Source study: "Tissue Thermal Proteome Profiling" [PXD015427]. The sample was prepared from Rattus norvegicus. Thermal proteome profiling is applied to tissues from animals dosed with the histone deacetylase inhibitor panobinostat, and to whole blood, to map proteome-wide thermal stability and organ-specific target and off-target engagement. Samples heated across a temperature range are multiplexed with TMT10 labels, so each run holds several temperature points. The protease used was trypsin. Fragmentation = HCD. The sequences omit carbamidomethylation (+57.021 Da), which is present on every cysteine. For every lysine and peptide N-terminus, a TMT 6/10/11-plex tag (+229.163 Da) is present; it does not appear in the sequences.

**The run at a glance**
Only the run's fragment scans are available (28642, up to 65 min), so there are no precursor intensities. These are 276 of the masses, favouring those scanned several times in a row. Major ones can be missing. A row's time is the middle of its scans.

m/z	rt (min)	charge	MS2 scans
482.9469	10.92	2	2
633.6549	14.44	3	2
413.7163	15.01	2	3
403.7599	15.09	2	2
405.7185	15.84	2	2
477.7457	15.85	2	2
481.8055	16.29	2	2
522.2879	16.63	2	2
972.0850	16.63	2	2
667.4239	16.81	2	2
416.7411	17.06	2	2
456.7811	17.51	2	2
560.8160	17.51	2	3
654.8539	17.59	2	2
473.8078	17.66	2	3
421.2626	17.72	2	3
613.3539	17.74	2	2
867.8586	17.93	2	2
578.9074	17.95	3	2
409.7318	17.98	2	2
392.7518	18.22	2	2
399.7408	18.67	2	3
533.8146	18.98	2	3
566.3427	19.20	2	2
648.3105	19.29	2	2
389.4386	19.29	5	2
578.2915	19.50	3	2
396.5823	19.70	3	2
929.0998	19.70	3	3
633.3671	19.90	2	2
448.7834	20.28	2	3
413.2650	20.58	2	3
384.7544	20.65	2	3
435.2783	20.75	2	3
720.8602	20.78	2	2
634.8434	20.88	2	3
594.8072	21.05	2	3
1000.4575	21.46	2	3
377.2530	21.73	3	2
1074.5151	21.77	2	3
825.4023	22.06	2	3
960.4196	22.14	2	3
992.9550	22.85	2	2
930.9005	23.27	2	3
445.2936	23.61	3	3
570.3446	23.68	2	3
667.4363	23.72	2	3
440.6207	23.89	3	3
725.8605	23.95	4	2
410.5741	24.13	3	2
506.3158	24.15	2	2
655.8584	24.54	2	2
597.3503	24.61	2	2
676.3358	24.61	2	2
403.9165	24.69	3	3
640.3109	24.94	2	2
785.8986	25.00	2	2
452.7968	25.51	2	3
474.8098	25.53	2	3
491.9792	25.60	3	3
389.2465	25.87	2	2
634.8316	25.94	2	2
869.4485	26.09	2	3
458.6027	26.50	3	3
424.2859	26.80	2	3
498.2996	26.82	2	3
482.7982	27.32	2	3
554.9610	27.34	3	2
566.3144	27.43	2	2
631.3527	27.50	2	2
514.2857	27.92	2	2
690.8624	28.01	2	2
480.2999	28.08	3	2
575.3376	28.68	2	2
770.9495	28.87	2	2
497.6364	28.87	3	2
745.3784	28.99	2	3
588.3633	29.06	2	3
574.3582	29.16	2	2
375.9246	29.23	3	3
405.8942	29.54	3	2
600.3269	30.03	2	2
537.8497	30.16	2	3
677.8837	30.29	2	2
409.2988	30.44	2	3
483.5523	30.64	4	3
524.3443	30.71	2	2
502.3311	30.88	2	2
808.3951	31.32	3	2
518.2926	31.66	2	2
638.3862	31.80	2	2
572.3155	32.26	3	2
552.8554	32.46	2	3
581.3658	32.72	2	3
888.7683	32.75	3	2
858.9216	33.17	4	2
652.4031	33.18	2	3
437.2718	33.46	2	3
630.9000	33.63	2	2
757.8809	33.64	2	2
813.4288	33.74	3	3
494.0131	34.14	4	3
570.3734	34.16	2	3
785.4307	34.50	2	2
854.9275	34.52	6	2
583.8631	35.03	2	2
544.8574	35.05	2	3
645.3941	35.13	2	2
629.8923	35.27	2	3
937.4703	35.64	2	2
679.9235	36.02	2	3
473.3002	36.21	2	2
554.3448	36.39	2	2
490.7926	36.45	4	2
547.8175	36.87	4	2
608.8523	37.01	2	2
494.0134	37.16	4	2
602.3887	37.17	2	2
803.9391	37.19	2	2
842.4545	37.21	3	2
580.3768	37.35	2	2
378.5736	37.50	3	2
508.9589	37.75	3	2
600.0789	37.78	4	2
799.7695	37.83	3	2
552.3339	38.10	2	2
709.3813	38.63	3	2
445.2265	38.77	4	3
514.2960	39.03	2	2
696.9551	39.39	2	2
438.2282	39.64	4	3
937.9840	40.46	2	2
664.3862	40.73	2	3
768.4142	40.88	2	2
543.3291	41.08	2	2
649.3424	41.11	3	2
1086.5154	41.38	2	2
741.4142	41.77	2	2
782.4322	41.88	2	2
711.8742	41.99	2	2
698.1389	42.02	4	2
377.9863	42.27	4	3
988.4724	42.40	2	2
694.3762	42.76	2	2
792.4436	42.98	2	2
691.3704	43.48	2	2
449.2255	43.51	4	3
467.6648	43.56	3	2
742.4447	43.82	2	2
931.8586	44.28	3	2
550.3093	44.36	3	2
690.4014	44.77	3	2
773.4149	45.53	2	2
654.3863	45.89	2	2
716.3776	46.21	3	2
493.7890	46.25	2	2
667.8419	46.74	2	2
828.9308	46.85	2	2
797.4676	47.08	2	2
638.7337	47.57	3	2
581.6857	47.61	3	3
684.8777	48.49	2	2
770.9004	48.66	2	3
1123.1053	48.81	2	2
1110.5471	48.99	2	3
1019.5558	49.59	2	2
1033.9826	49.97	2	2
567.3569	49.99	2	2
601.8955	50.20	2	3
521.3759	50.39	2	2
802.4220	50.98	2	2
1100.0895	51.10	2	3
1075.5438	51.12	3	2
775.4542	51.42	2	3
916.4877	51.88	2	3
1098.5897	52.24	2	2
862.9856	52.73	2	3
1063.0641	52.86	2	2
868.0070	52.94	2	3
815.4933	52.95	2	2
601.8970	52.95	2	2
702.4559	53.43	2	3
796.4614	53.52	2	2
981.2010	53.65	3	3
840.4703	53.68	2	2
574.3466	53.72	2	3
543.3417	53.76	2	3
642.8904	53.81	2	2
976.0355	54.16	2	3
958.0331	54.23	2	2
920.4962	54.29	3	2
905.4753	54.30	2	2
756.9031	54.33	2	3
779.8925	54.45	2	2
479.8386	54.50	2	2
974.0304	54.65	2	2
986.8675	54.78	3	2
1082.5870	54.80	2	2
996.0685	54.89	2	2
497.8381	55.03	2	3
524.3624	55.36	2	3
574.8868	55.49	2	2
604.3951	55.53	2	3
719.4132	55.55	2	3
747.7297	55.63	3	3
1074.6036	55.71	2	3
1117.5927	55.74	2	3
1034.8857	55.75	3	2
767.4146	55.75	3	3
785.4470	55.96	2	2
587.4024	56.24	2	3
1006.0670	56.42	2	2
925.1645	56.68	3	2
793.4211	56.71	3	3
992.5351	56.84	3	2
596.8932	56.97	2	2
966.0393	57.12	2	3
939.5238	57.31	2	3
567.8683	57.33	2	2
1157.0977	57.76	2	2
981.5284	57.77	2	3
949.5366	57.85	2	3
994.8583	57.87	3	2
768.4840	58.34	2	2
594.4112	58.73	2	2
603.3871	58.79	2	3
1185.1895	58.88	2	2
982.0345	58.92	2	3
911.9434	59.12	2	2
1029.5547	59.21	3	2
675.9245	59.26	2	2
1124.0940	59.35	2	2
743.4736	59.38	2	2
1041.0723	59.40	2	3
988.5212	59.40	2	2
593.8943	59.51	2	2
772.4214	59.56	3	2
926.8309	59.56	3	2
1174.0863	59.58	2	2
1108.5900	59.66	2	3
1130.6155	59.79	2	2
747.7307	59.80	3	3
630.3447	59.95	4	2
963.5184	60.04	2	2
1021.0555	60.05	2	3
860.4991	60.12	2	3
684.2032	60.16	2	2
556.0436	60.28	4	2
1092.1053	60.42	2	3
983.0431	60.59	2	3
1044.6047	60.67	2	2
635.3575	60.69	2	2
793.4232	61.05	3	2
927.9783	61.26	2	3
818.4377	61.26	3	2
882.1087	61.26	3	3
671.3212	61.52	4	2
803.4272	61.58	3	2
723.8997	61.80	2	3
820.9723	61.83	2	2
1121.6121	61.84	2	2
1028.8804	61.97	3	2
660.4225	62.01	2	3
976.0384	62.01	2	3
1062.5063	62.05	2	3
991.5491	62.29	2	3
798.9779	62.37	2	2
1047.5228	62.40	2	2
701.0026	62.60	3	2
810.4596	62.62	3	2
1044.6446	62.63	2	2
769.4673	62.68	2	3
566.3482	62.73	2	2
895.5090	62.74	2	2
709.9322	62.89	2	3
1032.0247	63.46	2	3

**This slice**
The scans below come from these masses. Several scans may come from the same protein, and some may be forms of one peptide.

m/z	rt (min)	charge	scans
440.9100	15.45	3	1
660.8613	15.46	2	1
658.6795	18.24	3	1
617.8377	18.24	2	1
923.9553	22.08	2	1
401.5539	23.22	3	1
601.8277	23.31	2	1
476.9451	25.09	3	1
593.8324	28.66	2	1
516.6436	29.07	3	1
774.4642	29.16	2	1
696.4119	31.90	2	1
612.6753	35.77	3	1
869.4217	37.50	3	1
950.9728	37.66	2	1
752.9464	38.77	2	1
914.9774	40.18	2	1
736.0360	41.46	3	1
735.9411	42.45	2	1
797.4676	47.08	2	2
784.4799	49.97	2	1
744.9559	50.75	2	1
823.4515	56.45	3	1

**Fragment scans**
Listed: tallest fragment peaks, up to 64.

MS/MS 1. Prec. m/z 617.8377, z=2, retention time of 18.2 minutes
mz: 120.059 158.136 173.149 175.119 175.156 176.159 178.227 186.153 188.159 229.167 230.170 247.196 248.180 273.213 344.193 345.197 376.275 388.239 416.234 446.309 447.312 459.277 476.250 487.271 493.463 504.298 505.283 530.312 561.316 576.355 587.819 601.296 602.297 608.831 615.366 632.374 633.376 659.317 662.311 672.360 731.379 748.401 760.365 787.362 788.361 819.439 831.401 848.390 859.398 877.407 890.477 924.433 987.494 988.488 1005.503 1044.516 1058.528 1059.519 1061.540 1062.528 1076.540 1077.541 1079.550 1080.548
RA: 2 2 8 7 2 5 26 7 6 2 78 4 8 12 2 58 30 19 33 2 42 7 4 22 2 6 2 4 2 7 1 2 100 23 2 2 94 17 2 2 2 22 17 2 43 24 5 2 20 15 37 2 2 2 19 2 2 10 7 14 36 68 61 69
Annotated peaks: intact tag (230.170), b1 (345.197), y1 (376.275), a2 (388.239), b2 (416.234), y2 (447.312), a3 (459.277), b3 (487.271), y3 (576.355), b4 (602.297), precursor-18^2 (608.831), y4-18 (615.366), y4 (633.376), b5 (659.317), y5-17 (731.379), y5 (748.401), a6 (760.365), b6 (788.361), y6 (819.439), a7 (831.401), b7 (859.398), y7 (890.477)
Candidate: DAADGEAK, probability 99%
Protein: Brain acid soluble protein 1 (Basp1, Q05175)

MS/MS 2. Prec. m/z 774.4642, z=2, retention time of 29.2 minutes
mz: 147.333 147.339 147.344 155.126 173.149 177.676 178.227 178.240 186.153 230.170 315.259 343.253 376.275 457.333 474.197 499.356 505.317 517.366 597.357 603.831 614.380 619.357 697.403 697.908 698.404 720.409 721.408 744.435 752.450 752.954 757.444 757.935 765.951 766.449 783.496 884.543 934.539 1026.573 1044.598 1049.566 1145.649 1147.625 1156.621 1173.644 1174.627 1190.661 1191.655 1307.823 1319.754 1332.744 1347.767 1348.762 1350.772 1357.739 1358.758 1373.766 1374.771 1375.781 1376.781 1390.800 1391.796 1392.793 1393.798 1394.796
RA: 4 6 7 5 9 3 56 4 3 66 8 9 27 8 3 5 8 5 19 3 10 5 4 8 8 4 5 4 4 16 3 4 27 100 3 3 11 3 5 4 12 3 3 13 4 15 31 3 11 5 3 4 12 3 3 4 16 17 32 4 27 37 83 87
Annotated peaks: intact tag (230.170), a1 (315.259), b1 (343.253), y1 (376.275), b2 (499.356), y2 (505.317), b3-17 (597.357), b3 (614.380), y3 (619.357), b4-17 (698.404), y4 (720.409), precursor-17^2 (765.951), y6 (934.539), b7-17 (1026.573), y7 (1049.566)
Candidate: LRDTLTNEK, probability 99%
Protein: Calcyclin-binding protein (Cacybp, Q6AYK6)

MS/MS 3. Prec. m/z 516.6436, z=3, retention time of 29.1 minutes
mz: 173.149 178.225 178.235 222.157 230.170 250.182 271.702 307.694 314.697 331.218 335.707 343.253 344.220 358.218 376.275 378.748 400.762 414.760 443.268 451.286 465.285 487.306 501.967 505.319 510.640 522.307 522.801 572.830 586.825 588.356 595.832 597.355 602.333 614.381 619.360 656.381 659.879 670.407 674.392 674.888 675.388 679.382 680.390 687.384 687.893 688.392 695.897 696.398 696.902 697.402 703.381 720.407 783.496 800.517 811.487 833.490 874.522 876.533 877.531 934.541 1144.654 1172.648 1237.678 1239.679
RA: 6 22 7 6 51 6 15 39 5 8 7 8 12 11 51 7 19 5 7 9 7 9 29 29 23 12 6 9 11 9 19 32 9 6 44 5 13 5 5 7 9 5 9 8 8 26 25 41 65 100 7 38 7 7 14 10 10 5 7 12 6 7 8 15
The same neutral mass as scan 2, in a different charge state and at about the same time. The peaks in common include scan 2's b1, b3, y1, y2, y3, y4 and y6.
Annotated peaks: intact tag (230.170), b2^2 (250.182), b3^2 (307.694), b1 (343.253), b4^2 (358.218), y1 (376.275), b5^2 (414.760), b6^2 (465.285), y2-18 (487.306), y2 (505.319), precursor-18^3 (510.640), b7^2 (522.307), b8^2 (586.825), b3-17 (597.355), y3-17 (602.333), b3 (614.381), y3 (619.360), y4-17 (703.381), y4 (720.407), b5-17 (811.487), y5 (833.490), y6 (934.541), a8 (1144.654), b8 (1172.648)
Candidate: LRDTLTNEK, probability 99%
Protein: Calcyclin-binding protein (Cacybp, Q6AYK6)

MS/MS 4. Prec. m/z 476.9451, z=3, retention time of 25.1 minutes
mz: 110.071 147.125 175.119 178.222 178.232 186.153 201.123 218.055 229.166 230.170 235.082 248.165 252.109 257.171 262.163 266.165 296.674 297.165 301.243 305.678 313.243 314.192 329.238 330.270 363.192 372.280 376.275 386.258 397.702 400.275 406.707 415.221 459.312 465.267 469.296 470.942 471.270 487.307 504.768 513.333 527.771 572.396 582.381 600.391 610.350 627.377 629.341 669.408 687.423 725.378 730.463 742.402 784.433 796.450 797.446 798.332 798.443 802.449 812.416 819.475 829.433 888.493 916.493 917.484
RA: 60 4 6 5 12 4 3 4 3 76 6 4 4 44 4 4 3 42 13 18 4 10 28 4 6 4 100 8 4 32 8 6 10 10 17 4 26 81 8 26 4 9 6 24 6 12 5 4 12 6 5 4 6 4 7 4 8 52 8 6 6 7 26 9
Annotated peaks: immonium H (110.071), internal-SL (201.123), intact tag (230.170), internal-NH (252.109), y2^2 (257.171), a1 (301.243), y3-17^2 (305.678), y3^2 (314.192), b1 (329.238), y4-17^2 (363.192), a2 (372.280), y1 (376.275), b2 (400.275), y5-17^2 (406.707), y5^2 (415.221), a3 (459.312), b3-18 (469.296), precursor-18^3 (470.942), precursor-17^3 (471.270), b3 (487.307), y2 (513.333), a4 (572.396), b4-18 (582.381), b4 (600.391), y3-17 (610.350), y3 (627.377), b5-18 (669.408), b5 (687.423), y4-17 (725.378), y4 (742.402), b6-18 (784.433), b6 (802.449), y5-17 (812.416), y5 (829.433), a7 (888.493), b7 (916.493)
Candidate: VASLSDNHK, probability 99%
Protein: m-AAA protease-interacting protein 1, mitochondrial (Maip1, Q6AY04)

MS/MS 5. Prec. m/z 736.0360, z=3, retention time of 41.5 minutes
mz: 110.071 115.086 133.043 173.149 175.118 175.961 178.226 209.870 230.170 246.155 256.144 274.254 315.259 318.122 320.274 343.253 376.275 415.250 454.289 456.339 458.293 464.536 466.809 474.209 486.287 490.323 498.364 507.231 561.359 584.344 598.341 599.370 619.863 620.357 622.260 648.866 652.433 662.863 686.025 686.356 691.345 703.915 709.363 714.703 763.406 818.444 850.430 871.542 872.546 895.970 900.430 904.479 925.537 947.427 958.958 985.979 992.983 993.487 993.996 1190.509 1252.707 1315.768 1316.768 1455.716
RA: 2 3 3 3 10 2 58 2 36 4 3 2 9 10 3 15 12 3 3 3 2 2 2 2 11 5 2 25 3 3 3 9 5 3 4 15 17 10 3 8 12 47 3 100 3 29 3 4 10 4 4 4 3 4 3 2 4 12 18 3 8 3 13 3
Annotated peaks: immonium C(cam) (133.043), y1 (175.118), intact tag (230.170), a1 (315.259), y2-17 (318.122), b1 (343.253), b2 (456.339), y4 (507.231), b8^2 (598.341), y5 (622.260), b4-17 (652.433), b9^2 (662.863), precursor-64^3 (714.703), b12^2 (850.430), y8-64 (947.427), y10-64 (1190.509)
Candidate: LIGRPWNEEM(ox)LDTACR, probability 90%
Protein: Aldehyde oxidase 1 (Aox1, Q9Z0U5)

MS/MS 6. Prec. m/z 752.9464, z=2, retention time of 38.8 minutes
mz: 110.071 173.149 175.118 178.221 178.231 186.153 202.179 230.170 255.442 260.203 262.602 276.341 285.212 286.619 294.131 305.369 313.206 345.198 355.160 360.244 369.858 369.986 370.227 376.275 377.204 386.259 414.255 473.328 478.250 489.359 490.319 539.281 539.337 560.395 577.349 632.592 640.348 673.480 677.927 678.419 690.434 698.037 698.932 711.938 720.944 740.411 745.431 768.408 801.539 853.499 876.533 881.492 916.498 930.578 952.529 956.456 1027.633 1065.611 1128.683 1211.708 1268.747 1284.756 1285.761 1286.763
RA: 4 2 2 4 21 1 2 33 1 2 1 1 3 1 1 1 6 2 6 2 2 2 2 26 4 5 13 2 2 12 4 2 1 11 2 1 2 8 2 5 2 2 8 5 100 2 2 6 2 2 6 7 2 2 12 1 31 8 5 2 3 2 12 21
Annotated peaks: intact tag (230.170), internal-PEQ (355.160), y1 (376.275), b1 (377.204), b2-64 (414.255), b2 (478.250), y2 (489.359), internal-PEQLA (539.281), y3 (560.395), b4-64 (640.348), y4 (673.480), precursor-64^2 (720.944), b5-64 (768.408), y5 (801.539), b6-64 (881.492), y6 (930.578), b7-64 (952.529), y7 (1027.633), b8-64 (1065.611), y8 (1128.683)
Candidate: M(ox)TPEQLAIK, probability 99%
Protein: Proteasome (Prosome, macropain) 26S subunit, non-ATPase, 14 (Psmd14, A0A0G2JZJ1)

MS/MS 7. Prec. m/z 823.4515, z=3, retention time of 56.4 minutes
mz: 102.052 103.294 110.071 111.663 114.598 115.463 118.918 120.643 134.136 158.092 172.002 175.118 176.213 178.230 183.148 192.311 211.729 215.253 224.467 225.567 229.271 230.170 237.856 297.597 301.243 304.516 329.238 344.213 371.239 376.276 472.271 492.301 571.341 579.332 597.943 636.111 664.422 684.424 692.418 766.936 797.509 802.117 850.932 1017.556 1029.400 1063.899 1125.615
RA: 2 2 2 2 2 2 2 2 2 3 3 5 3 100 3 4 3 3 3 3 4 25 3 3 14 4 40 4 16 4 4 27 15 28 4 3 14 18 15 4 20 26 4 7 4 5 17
Annotated peaks: y1-17 (158.092), y1 (175.118), intact tag (230.170), b1 (344.213), y3-64 (371.239), b2 (472.271), b3 (571.341), b4 (684.424), b5 (797.509), precursor-64^3 (802.117), b16^2 (1017.556)
Candidate: NQVIIPLVLSPDRDEDLM(ox)R, probability 90%
Protein: Mediator of RNA polymerase II transcription subunit 8 (Med8, A0A8I6AU03)

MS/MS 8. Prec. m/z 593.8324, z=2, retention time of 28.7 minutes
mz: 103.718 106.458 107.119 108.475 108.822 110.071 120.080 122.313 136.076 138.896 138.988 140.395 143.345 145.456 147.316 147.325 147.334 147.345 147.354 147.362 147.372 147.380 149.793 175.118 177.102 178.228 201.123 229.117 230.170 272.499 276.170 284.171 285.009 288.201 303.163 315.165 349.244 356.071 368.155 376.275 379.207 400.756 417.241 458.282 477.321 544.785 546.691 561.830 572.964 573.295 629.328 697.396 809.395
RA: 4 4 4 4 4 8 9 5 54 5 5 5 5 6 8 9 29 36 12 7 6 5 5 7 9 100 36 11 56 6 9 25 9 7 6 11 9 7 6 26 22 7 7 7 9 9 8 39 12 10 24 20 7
Annotated peaks: none
Candidate: unknown

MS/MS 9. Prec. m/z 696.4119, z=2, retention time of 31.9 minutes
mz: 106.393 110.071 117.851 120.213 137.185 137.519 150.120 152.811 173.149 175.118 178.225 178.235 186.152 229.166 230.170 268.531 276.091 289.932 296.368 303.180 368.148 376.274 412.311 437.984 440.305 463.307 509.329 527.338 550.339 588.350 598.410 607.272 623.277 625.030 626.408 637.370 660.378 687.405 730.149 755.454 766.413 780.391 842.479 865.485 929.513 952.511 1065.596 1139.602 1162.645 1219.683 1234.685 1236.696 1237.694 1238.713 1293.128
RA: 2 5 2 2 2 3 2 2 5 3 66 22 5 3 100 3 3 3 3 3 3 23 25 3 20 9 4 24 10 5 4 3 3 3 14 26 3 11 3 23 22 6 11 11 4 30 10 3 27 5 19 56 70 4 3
Annotated peaks: intact tag (230.170), y1 (376.274), a2 (412.311), b2 (440.305), y2 (463.307), b3-18 (509.329), b3 (527.338), y3 (550.339), a4 (598.410), b4 (626.408), y4 (637.370), precursor-18^2 (687.405), b5 (755.454), y5 (766.413), b6 (842.479), y6 (865.485), b7 (929.513), y7 (952.511), y8 (1065.596)
Candidate: PISVESSSK, probability 99%
Protein: Calcyclin-binding protein (Cacybp, Q6AYK6)

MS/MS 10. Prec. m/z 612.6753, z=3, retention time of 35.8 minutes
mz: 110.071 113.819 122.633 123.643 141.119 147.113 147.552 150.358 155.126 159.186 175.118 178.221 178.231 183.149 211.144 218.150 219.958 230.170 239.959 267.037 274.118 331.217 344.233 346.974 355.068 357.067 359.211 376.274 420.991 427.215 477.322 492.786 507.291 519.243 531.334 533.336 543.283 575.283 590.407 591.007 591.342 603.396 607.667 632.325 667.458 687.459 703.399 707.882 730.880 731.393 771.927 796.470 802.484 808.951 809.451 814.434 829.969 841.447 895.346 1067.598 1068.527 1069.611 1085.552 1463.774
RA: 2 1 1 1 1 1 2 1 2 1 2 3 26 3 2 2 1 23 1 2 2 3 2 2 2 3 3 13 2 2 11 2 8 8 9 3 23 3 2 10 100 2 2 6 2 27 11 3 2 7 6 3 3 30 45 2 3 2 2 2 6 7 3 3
Annotated peaks: intact tag (230.170), a1 (331.217), y4^2 (344.233), b1 (359.211), y1 (376.274), y2 (477.322), b2 (519.243), b7^2 (575.283), y3 (590.407), precursor-64^3 (591.342), b3 (632.325), y4 (687.459), a4 (703.399), b10^2 (730.880), b4 (731.393), y5 (802.484), b5-64 (814.434), b7-64 (1085.552)
Candidate: ECLVM(ox)RDPLTK, probability 99%
Protein: RNA-binding protein Musashi homolog 1 (Msi1, Q8K3P4)

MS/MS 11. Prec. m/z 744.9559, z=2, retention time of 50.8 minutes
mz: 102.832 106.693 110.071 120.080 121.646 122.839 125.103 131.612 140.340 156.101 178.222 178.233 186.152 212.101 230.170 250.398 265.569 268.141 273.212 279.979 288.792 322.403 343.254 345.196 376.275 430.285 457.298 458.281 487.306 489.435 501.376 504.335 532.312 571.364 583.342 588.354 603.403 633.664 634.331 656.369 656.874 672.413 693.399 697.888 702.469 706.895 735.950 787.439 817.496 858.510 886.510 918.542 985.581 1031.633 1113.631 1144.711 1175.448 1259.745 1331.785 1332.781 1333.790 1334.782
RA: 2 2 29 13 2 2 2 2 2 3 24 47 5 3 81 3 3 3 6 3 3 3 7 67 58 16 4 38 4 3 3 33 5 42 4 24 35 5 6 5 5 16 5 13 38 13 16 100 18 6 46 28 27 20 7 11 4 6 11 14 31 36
Annotated peaks: intact tag (230.170), b1 (345.196), y1 (376.275), a2 (430.285), b2 (458.281), y2-17 (487.306), y2 (504.335), b3 (571.364), y3 (603.403), b4 (672.413), y4 (702.469), precursor-18^2 (735.950), b5 (787.439), y5 (817.496), a6 (858.510), b6 (886.510), y6 (918.542), b7 (985.581), y7 (1031.633), b8 (1113.631), y8 (1144.711)
Candidate: DILTDVVQK, probability 99%
Protein: Aldehyde oxidase 1 (Aox1, Q9Z0U5)

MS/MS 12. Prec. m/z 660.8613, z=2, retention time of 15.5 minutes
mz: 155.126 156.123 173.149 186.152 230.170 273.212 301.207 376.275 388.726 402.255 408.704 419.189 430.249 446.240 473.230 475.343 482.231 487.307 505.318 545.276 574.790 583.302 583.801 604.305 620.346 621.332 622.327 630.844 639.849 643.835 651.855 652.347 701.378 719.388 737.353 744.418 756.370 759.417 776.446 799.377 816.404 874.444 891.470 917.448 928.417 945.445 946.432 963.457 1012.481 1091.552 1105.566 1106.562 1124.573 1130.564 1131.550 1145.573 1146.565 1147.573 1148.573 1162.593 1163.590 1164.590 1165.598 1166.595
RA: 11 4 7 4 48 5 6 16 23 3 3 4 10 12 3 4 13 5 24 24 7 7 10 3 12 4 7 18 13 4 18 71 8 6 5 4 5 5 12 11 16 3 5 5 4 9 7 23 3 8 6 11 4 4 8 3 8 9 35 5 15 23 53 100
Annotated peaks: intact tag (230.170), a1 (273.212), b1 (301.207), y1 (376.275), y4^2 (388.726), a2 (402.255), b5^2 (408.704), b2 (430.249), y5^2 (446.240), b6^2 (473.230), y2-18 (487.307), y2 (505.318), b3 (545.276), y3 (620.346), precursor-18^2 (651.855), precursor-17^2 (652.347), b4 (701.378), y4-17 (759.417), y4 (776.446), b5-17 (799.377), b5 (816.404), y5-17 (874.444), y5 (891.470), a6 (917.448), b6-17 (928.417), b6 (945.445)
Candidate: AEDRDEK, probability 99%
Protein: CD2-associated protein (Cd2ap, F1LRS8)

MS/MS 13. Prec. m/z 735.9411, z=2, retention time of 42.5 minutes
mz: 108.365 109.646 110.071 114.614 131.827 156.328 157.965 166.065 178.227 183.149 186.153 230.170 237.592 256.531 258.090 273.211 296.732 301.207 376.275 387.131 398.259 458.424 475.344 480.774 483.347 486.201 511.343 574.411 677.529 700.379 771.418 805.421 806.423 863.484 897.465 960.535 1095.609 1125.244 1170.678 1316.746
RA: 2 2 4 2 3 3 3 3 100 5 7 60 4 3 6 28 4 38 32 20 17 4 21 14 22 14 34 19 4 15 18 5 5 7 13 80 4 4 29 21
Annotated peaks: intact tag (230.170), internal-PC (258.090), a1 (273.211), b1 (301.207), y1 (376.275), internal-PCE (387.131), b2 (398.259), y2 (475.344), y6^2 (480.774), a3 (483.347), internal-PCEV (486.201), b3 (511.343), y3 (574.411), y5 (863.484), b6 (897.465), y6 (960.535), b8 (1095.609), y8 (1170.678)
Candidate: APIPCEVVK, probability 99%
Protein: AT-rich interactive domain-containing protein 2 (Arid2, D3ZJU0)

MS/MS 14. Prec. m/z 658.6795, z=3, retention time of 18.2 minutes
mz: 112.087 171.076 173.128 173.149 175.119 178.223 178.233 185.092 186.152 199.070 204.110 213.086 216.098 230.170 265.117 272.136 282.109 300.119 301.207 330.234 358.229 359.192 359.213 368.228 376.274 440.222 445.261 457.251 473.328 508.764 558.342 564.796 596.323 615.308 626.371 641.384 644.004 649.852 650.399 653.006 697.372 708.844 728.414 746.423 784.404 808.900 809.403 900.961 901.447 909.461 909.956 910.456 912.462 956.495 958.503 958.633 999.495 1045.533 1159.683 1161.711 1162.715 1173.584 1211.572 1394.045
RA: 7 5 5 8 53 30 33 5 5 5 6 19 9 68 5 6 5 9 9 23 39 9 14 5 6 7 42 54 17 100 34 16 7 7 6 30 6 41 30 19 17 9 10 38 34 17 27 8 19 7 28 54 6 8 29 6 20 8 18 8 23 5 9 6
Annotated peaks: immonium R-17 (112.087), y1 (175.119), internal-SP (185.092), internal-PD (213.086), internal-SQ (216.098), intact tag (230.170), y2-17 (272.136), internal-SPD-18 (282.109), internal-SPD (300.119), a1 (330.234), b1 (358.229), y4-17 (440.222), b2 (445.261), y4 (457.251), y9^2 (508.764), b3 (558.342), y5-17 (596.323), b4-18 (641.384), precursor-17^3 (653.006), y6-17 (697.372), y13^2 (708.844), b5-18 (728.414), b5 (746.423), y7-17 (784.404), y15^2 (808.900), y15^2 isotope (809.403), y8-17 (912.462), b7 (958.503), y9-17 (999.495), b8 (1045.533), b9 (1173.584), y11-17 (1211.572)
Candidate: QSLTSPDSQSTRPANR, probability 99%
Protein: HECT and RLD domain containing E3 ubiquitin protein ligase family member 1 (Herc1, A0A0G2JTT6)

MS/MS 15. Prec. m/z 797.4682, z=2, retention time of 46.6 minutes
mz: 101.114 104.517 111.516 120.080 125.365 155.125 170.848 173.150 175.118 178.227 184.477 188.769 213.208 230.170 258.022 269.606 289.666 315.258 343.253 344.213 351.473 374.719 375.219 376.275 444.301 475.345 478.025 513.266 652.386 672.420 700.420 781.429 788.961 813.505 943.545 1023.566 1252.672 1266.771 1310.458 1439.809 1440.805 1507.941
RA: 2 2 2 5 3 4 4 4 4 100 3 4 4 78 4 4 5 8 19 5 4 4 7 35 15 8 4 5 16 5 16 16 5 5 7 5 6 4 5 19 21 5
Annotated peaks: immonium F (120.080), intact tag (230.170), a1 (315.258), b1 (343.253), y1 (376.275), b2 (444.301), y3 (652.386), a4 (672.420), b4 (700.420), y4 (781.429), b5 (813.505)
Candidate: LTQQLEFEK, probability 99%
Protein: CTTNBP2 N-terminal like (Cttnbp2nl, A0ABK0LXY2)

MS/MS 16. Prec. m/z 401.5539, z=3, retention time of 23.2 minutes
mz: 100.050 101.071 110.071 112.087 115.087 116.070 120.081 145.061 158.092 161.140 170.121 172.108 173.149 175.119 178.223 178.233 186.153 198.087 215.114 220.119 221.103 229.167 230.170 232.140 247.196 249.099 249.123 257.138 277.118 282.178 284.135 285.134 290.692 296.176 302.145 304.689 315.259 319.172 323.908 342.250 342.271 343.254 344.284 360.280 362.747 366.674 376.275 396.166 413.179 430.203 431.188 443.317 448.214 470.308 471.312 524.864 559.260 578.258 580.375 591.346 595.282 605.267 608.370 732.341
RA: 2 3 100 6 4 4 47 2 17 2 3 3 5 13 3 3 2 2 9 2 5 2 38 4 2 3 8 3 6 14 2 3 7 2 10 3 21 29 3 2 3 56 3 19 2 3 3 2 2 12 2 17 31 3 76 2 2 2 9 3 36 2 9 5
Annotated peaks: immonium Q (101.071), immonium H (110.071), immonium R-17 (112.087), immonium F (120.081), internal-SG (145.061), y1-17 (158.092), y1 (175.119), y2-17 (215.114), intact tag (230.170), y2 (232.140), internal-FE-28 (249.123), internal-HF-28 (257.138), internal-FE (277.118), internal-HF (285.134), b3-17^2 (296.176), y3-17 (302.145), b3^2 (304.689), a1 (315.259), y3 (319.172), b1 (343.254), y6^2 (366.674), y4-18 (430.203), y4-17 (431.188), a2 (443.317), y4 (448.214), b2 (471.312), y5-17 (578.258), a3 (580.375), b3-17 (591.346), y5 (595.282), b3 (608.370), y6 (732.341)
Candidate: LQHFESGR, probability 99%
Protein: Zinc finger MYND domain-containing protein 10 (Zmynd10, Q6AXZ5)

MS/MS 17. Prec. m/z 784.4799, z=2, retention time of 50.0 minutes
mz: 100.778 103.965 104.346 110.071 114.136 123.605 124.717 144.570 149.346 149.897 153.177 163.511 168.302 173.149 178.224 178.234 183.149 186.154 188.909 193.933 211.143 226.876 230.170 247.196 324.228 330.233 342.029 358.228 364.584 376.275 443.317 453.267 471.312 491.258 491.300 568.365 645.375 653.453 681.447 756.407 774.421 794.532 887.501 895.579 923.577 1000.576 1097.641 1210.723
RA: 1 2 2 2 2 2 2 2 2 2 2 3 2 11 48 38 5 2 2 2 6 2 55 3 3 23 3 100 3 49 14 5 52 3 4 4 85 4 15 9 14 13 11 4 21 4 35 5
Annotated peaks: internal-LP-28 (183.149), internal-LP (211.143), intact tag (230.170), internal-LPI (324.228), a1 (330.233), b1 (358.228), y1 (376.275), a2 (443.317), internal-PILE (453.267), b2 (471.312), y2 (491.300), b3 (568.365), y4 (645.375), a4 (653.453), b4 (681.447), y5-18 (756.407), y5 (774.421), b5 (794.532), y6 (887.501), a6 (895.579), b6 (923.577), y7 (1000.576), y8 (1097.641), y9 (1210.723)
Candidate: QLPILEPGDK, probability 99%
Protein: Rab9 effector protein with kelch motifs (Rabepk, Q4V8F4)

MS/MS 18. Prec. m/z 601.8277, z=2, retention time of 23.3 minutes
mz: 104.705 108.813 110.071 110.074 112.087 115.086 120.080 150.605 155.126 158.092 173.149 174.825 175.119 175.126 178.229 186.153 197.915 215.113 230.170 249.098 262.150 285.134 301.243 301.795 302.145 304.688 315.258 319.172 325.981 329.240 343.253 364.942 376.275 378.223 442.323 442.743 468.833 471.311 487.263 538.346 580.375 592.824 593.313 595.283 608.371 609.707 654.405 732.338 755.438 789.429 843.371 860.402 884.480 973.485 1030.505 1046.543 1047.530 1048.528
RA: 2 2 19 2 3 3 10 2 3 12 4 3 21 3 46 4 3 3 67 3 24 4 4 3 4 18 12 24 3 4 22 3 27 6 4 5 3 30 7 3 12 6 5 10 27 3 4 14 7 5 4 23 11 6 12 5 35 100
Same neutral mass as scan 16, at another charge and at about the same time. Shared peaks include scan 16's b1, b2, b3, y1, y3, y5 and y6.
Annotated peaks: immonium H (110.071), immonium R-17 (112.087), immonium F (120.080), y1-17 (158.092), y1 (175.119), y2-17 (215.113), intact tag (230.170), internal-HF (285.134), y3-17 (302.145), a1 (315.258), y3 (319.172), b1 (343.253), b4^2 (378.223), b5^2 (442.743), b2 (471.311), a3 (580.375), precursor-18^2 (592.824), precursor-17^2 (593.313), y5 (595.283), b3 (608.371), y6 (732.338), b4 (755.438), y7-17 (843.371), y7 (860.402), b5 (884.480)
Candidate: LQHFESGR, probability 99%
Protein: Zinc finger MYND domain-containing protein 10 (Zmynd10, Q6AXZ5)

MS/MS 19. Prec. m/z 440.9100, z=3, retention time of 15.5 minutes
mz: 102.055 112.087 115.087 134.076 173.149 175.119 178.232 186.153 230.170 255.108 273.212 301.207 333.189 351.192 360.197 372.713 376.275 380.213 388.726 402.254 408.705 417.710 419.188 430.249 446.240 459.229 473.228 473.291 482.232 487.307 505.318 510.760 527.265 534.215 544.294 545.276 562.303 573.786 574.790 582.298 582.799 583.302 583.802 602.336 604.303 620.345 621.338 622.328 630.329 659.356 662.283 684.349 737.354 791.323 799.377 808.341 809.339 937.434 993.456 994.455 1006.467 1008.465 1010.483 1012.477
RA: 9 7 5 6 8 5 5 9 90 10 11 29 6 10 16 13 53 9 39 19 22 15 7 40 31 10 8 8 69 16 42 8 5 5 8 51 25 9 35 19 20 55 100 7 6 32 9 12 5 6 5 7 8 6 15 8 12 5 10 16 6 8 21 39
Same neutral mass as scan 12, at another charge and at about the same time. Shared peaks include scan 12's b3, b5^2, b6^2, y1, y2, y3, y4^2 and y5^2.
Annotated peaks: immonium E (102.055), immonium R-17 (112.087), intact tag (230.170), a1 (273.212), b1 (301.207), b4^2 (351.192), y1 (376.275), y4-17^2 (380.213), y4^2 (388.726), a2 (402.254), b5^2 (408.705), b2 (430.249), y5^2 (446.240), b6^2 (473.228), y2-18 (487.307), y2 (505.318), y6^2 (510.760), b3-18 (527.265), b3 (545.276), y3-18 (602.336), y3 (620.345), b4-17 (684.349), b5-17 (799.377)
Candidate: AEDRDEK, probability 99%
Protein: CD2-associated protein (Cd2ap, F1LRS8)

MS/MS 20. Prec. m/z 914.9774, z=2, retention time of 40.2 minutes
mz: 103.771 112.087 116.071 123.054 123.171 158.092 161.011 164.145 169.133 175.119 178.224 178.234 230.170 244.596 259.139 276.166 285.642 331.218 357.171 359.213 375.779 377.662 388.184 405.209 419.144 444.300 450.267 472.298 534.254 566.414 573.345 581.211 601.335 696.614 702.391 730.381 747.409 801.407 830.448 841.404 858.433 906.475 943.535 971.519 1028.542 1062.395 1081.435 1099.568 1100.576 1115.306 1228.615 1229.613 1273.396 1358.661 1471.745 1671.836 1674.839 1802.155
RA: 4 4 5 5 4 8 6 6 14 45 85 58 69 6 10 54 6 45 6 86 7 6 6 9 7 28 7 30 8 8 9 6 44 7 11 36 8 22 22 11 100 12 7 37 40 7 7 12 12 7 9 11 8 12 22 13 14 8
Annotated peaks: immonium R-17 (112.087), y1-17 (158.092), y1 (175.119), intact tag (230.170), y2-17 (259.139), y2 (276.166), a1 (331.218), b1 (359.213), y3-17 (388.184), y3 (405.209), a2 (444.300), b2 (472.298), y4 (534.254), a3 (573.345), b3 (601.335), b4 (730.381), y7 (801.407), a5 (830.448), b5-17 (841.404), b5 (858.433), precursor-17^2 (906.475), b6 (971.519), b7 (1028.542), y10 (1099.568), y10 isotope (1100.576), y11 (1228.615), y11 isotope (1229.613)
Candidate: ELEEQLGPVAEETR, probability 99%
Protein: Apolipoprotein E (Apoe, P02650)

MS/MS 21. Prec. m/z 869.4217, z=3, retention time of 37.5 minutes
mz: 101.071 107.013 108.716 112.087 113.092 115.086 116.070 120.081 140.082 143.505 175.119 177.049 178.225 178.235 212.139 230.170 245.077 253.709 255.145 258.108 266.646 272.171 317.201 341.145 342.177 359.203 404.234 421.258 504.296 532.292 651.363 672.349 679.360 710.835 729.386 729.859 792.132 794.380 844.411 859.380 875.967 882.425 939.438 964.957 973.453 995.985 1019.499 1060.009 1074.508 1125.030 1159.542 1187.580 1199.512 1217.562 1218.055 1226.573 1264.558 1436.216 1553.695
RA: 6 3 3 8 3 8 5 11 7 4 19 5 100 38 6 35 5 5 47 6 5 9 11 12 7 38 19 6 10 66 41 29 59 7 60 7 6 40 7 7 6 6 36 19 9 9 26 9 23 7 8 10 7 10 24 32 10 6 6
Annotated peaks: immonium Q (101.071), immonium R-17 (112.087), immonium F (120.081), y1 (175.119), intact tag (230.170), internal-DE (245.077), y2-17 (255.145), internal-QE (258.108), y2 (272.171), b1 (317.201), internal-PQD (341.145), y3-17 (342.177), y3 (359.203), b2 (404.234), a3 (504.296), b3 (532.292), a4 (651.363), y11^2 (672.349), b4 (679.360), y6 (729.386), y12^2 (729.859), y13^2 (794.380), y7 (844.411), b14^2 (939.438), y8 (973.453), b15^2 (995.985), b7 (1019.499), b16^2 (1060.009), y9 (1074.508), b18-17^2 (1159.542), y10 (1187.580)
Candidate: SSQFPQDEDRLTEDLQESPR, probability 99%
Protein: RCG46775, isoform CRA_b (rCG_46775, A6IX82)

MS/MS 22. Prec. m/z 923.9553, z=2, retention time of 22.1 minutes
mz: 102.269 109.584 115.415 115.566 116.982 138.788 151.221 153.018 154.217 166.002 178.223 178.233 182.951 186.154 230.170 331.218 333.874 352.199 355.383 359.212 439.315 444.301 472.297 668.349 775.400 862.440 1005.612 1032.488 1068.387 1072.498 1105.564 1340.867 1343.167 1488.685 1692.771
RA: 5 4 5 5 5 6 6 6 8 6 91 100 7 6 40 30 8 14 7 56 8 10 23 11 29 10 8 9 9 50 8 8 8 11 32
Annotated peaks: intact tag (230.170), a1 (331.218), y3-17 (352.199), b1 (359.212), a2 (444.301), b2 (472.297), y6 (668.349), b5 (775.400), b6 (862.440), b8-18 (1032.488), y10 (1072.498), y14 (1488.685)
Candidate: ELTSDSSTENQGPPR, probability 90%
Protein: CTTNBP2 N-terminal like (Cttnbp2nl, A0ABK0LXY2)

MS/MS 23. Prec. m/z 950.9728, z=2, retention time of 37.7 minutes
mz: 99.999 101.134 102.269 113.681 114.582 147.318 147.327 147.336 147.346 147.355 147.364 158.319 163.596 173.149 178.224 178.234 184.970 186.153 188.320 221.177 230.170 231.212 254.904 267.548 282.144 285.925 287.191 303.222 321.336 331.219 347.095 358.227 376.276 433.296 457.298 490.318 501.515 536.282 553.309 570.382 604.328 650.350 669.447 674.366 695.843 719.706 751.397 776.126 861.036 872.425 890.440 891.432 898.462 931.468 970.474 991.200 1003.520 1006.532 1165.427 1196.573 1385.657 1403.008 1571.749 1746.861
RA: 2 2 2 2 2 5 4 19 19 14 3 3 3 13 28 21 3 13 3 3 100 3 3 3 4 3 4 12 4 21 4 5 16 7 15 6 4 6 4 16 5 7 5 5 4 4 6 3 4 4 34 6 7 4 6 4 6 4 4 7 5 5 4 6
Annotated peaks: intact tag (230.170), a1 (303.222), b1 (331.219), y5-17 (536.282), y5 (553.309), b3 (604.328), b6 (931.468), y9 (970.474), y11 (1196.573)
Candidate: TWSTPEVTGCPPSPR, probability 90%
Protein: Rab9 effector protein with kelch motifs (Rabepk, Q4V8F4)
Probable second peptide in the scan: TGGTQTDLFTCNK/2 at m/z 951.00, with y1 (376.276), y2 (490.318), y3 (650.350), b5 (674.366), y4 (751.397), b7 (890.440), y5 (898.462), b8 (1003.520)

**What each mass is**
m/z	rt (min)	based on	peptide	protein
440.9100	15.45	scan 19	AEDRDEK	Cd2ap
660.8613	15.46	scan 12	AEDRDEK	Cd2ap
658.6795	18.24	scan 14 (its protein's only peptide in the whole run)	QSLTSPDSQSTRPANR	Herc1 (rests on one peptide)
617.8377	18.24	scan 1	DAADGEAK	Basp1
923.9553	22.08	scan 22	ELTSDSSTENQGPPR	Cttnbp2nl
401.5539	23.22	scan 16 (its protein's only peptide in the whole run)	LQHFESGR	Zmynd10 (rests on one peptide)
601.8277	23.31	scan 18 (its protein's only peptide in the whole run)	LQHFESGR	Zmynd10 (rests on one peptide)
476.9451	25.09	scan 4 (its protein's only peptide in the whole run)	VASLSDNHK	Maip1 (rests on one peptide)
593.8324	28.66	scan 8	unknown	-
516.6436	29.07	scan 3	LRDTLTNEK	Cacybp
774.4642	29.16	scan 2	LRDTLTNEK	Cacybp
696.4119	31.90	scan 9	PISVESSSK	Cacybp
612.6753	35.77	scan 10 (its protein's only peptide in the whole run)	ECLVM(ox)RDPLTK	Msi1 (rests on one peptide)
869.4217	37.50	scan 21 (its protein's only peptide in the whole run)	SSQFPQDEDRLTEDLQESPR	RCG46775, isoform CRA_b (A6IX82) (rests on one peptide)
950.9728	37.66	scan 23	TWSTPEVTGCPPSPR	Rabepk
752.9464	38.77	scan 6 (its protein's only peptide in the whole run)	M(ox)TPEQLAIK	Psmd14 (rests on one peptide)
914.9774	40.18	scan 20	ELEEQLGPVAEETR	Apoe
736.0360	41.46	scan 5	LIGRPWNEEM(ox)LDTACR	Aox1
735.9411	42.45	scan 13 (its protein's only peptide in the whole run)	APIPCEVVK	Arid2 (rests on one peptide)
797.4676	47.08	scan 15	LTQQLEFEK	Cttnbp2nl
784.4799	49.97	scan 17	QLPILEPGDK	Rabepk
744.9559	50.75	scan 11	DILTDVVQK	Aox1
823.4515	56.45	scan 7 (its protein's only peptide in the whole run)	NQVIIPLVLSPDRDEDLM(ox)R	Med8 (rests on one peptide)

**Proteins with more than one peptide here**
- Scans 2, 3 and 9: 2 peptides of Calcyclin-binding protein (Cacybp, Q6AYK6). These scans cover residues 27-35 and 136-144 of its 229 residues.
- Scans 5 and 11: 2 peptides of Aldehyde oxidase 1 (Aox1, Q9Z0U5). These scans cover residues 316-324 and 479-494 of its 1333 residues.
- Scans 15 and 22: 2 peptides of CTTNBP2 N-terminal like (Cttnbp2nl, A0ABK0LXY2). These scans cover residues 181-189 and 399-413 of its 676 residues.
- Scans 17 and 23: 2 peptides of Rab9 effector protein with kelch motifs (Rabepk, Q4V8F4). These scans cover residues 3-12 and 125-139 of its 372 residues.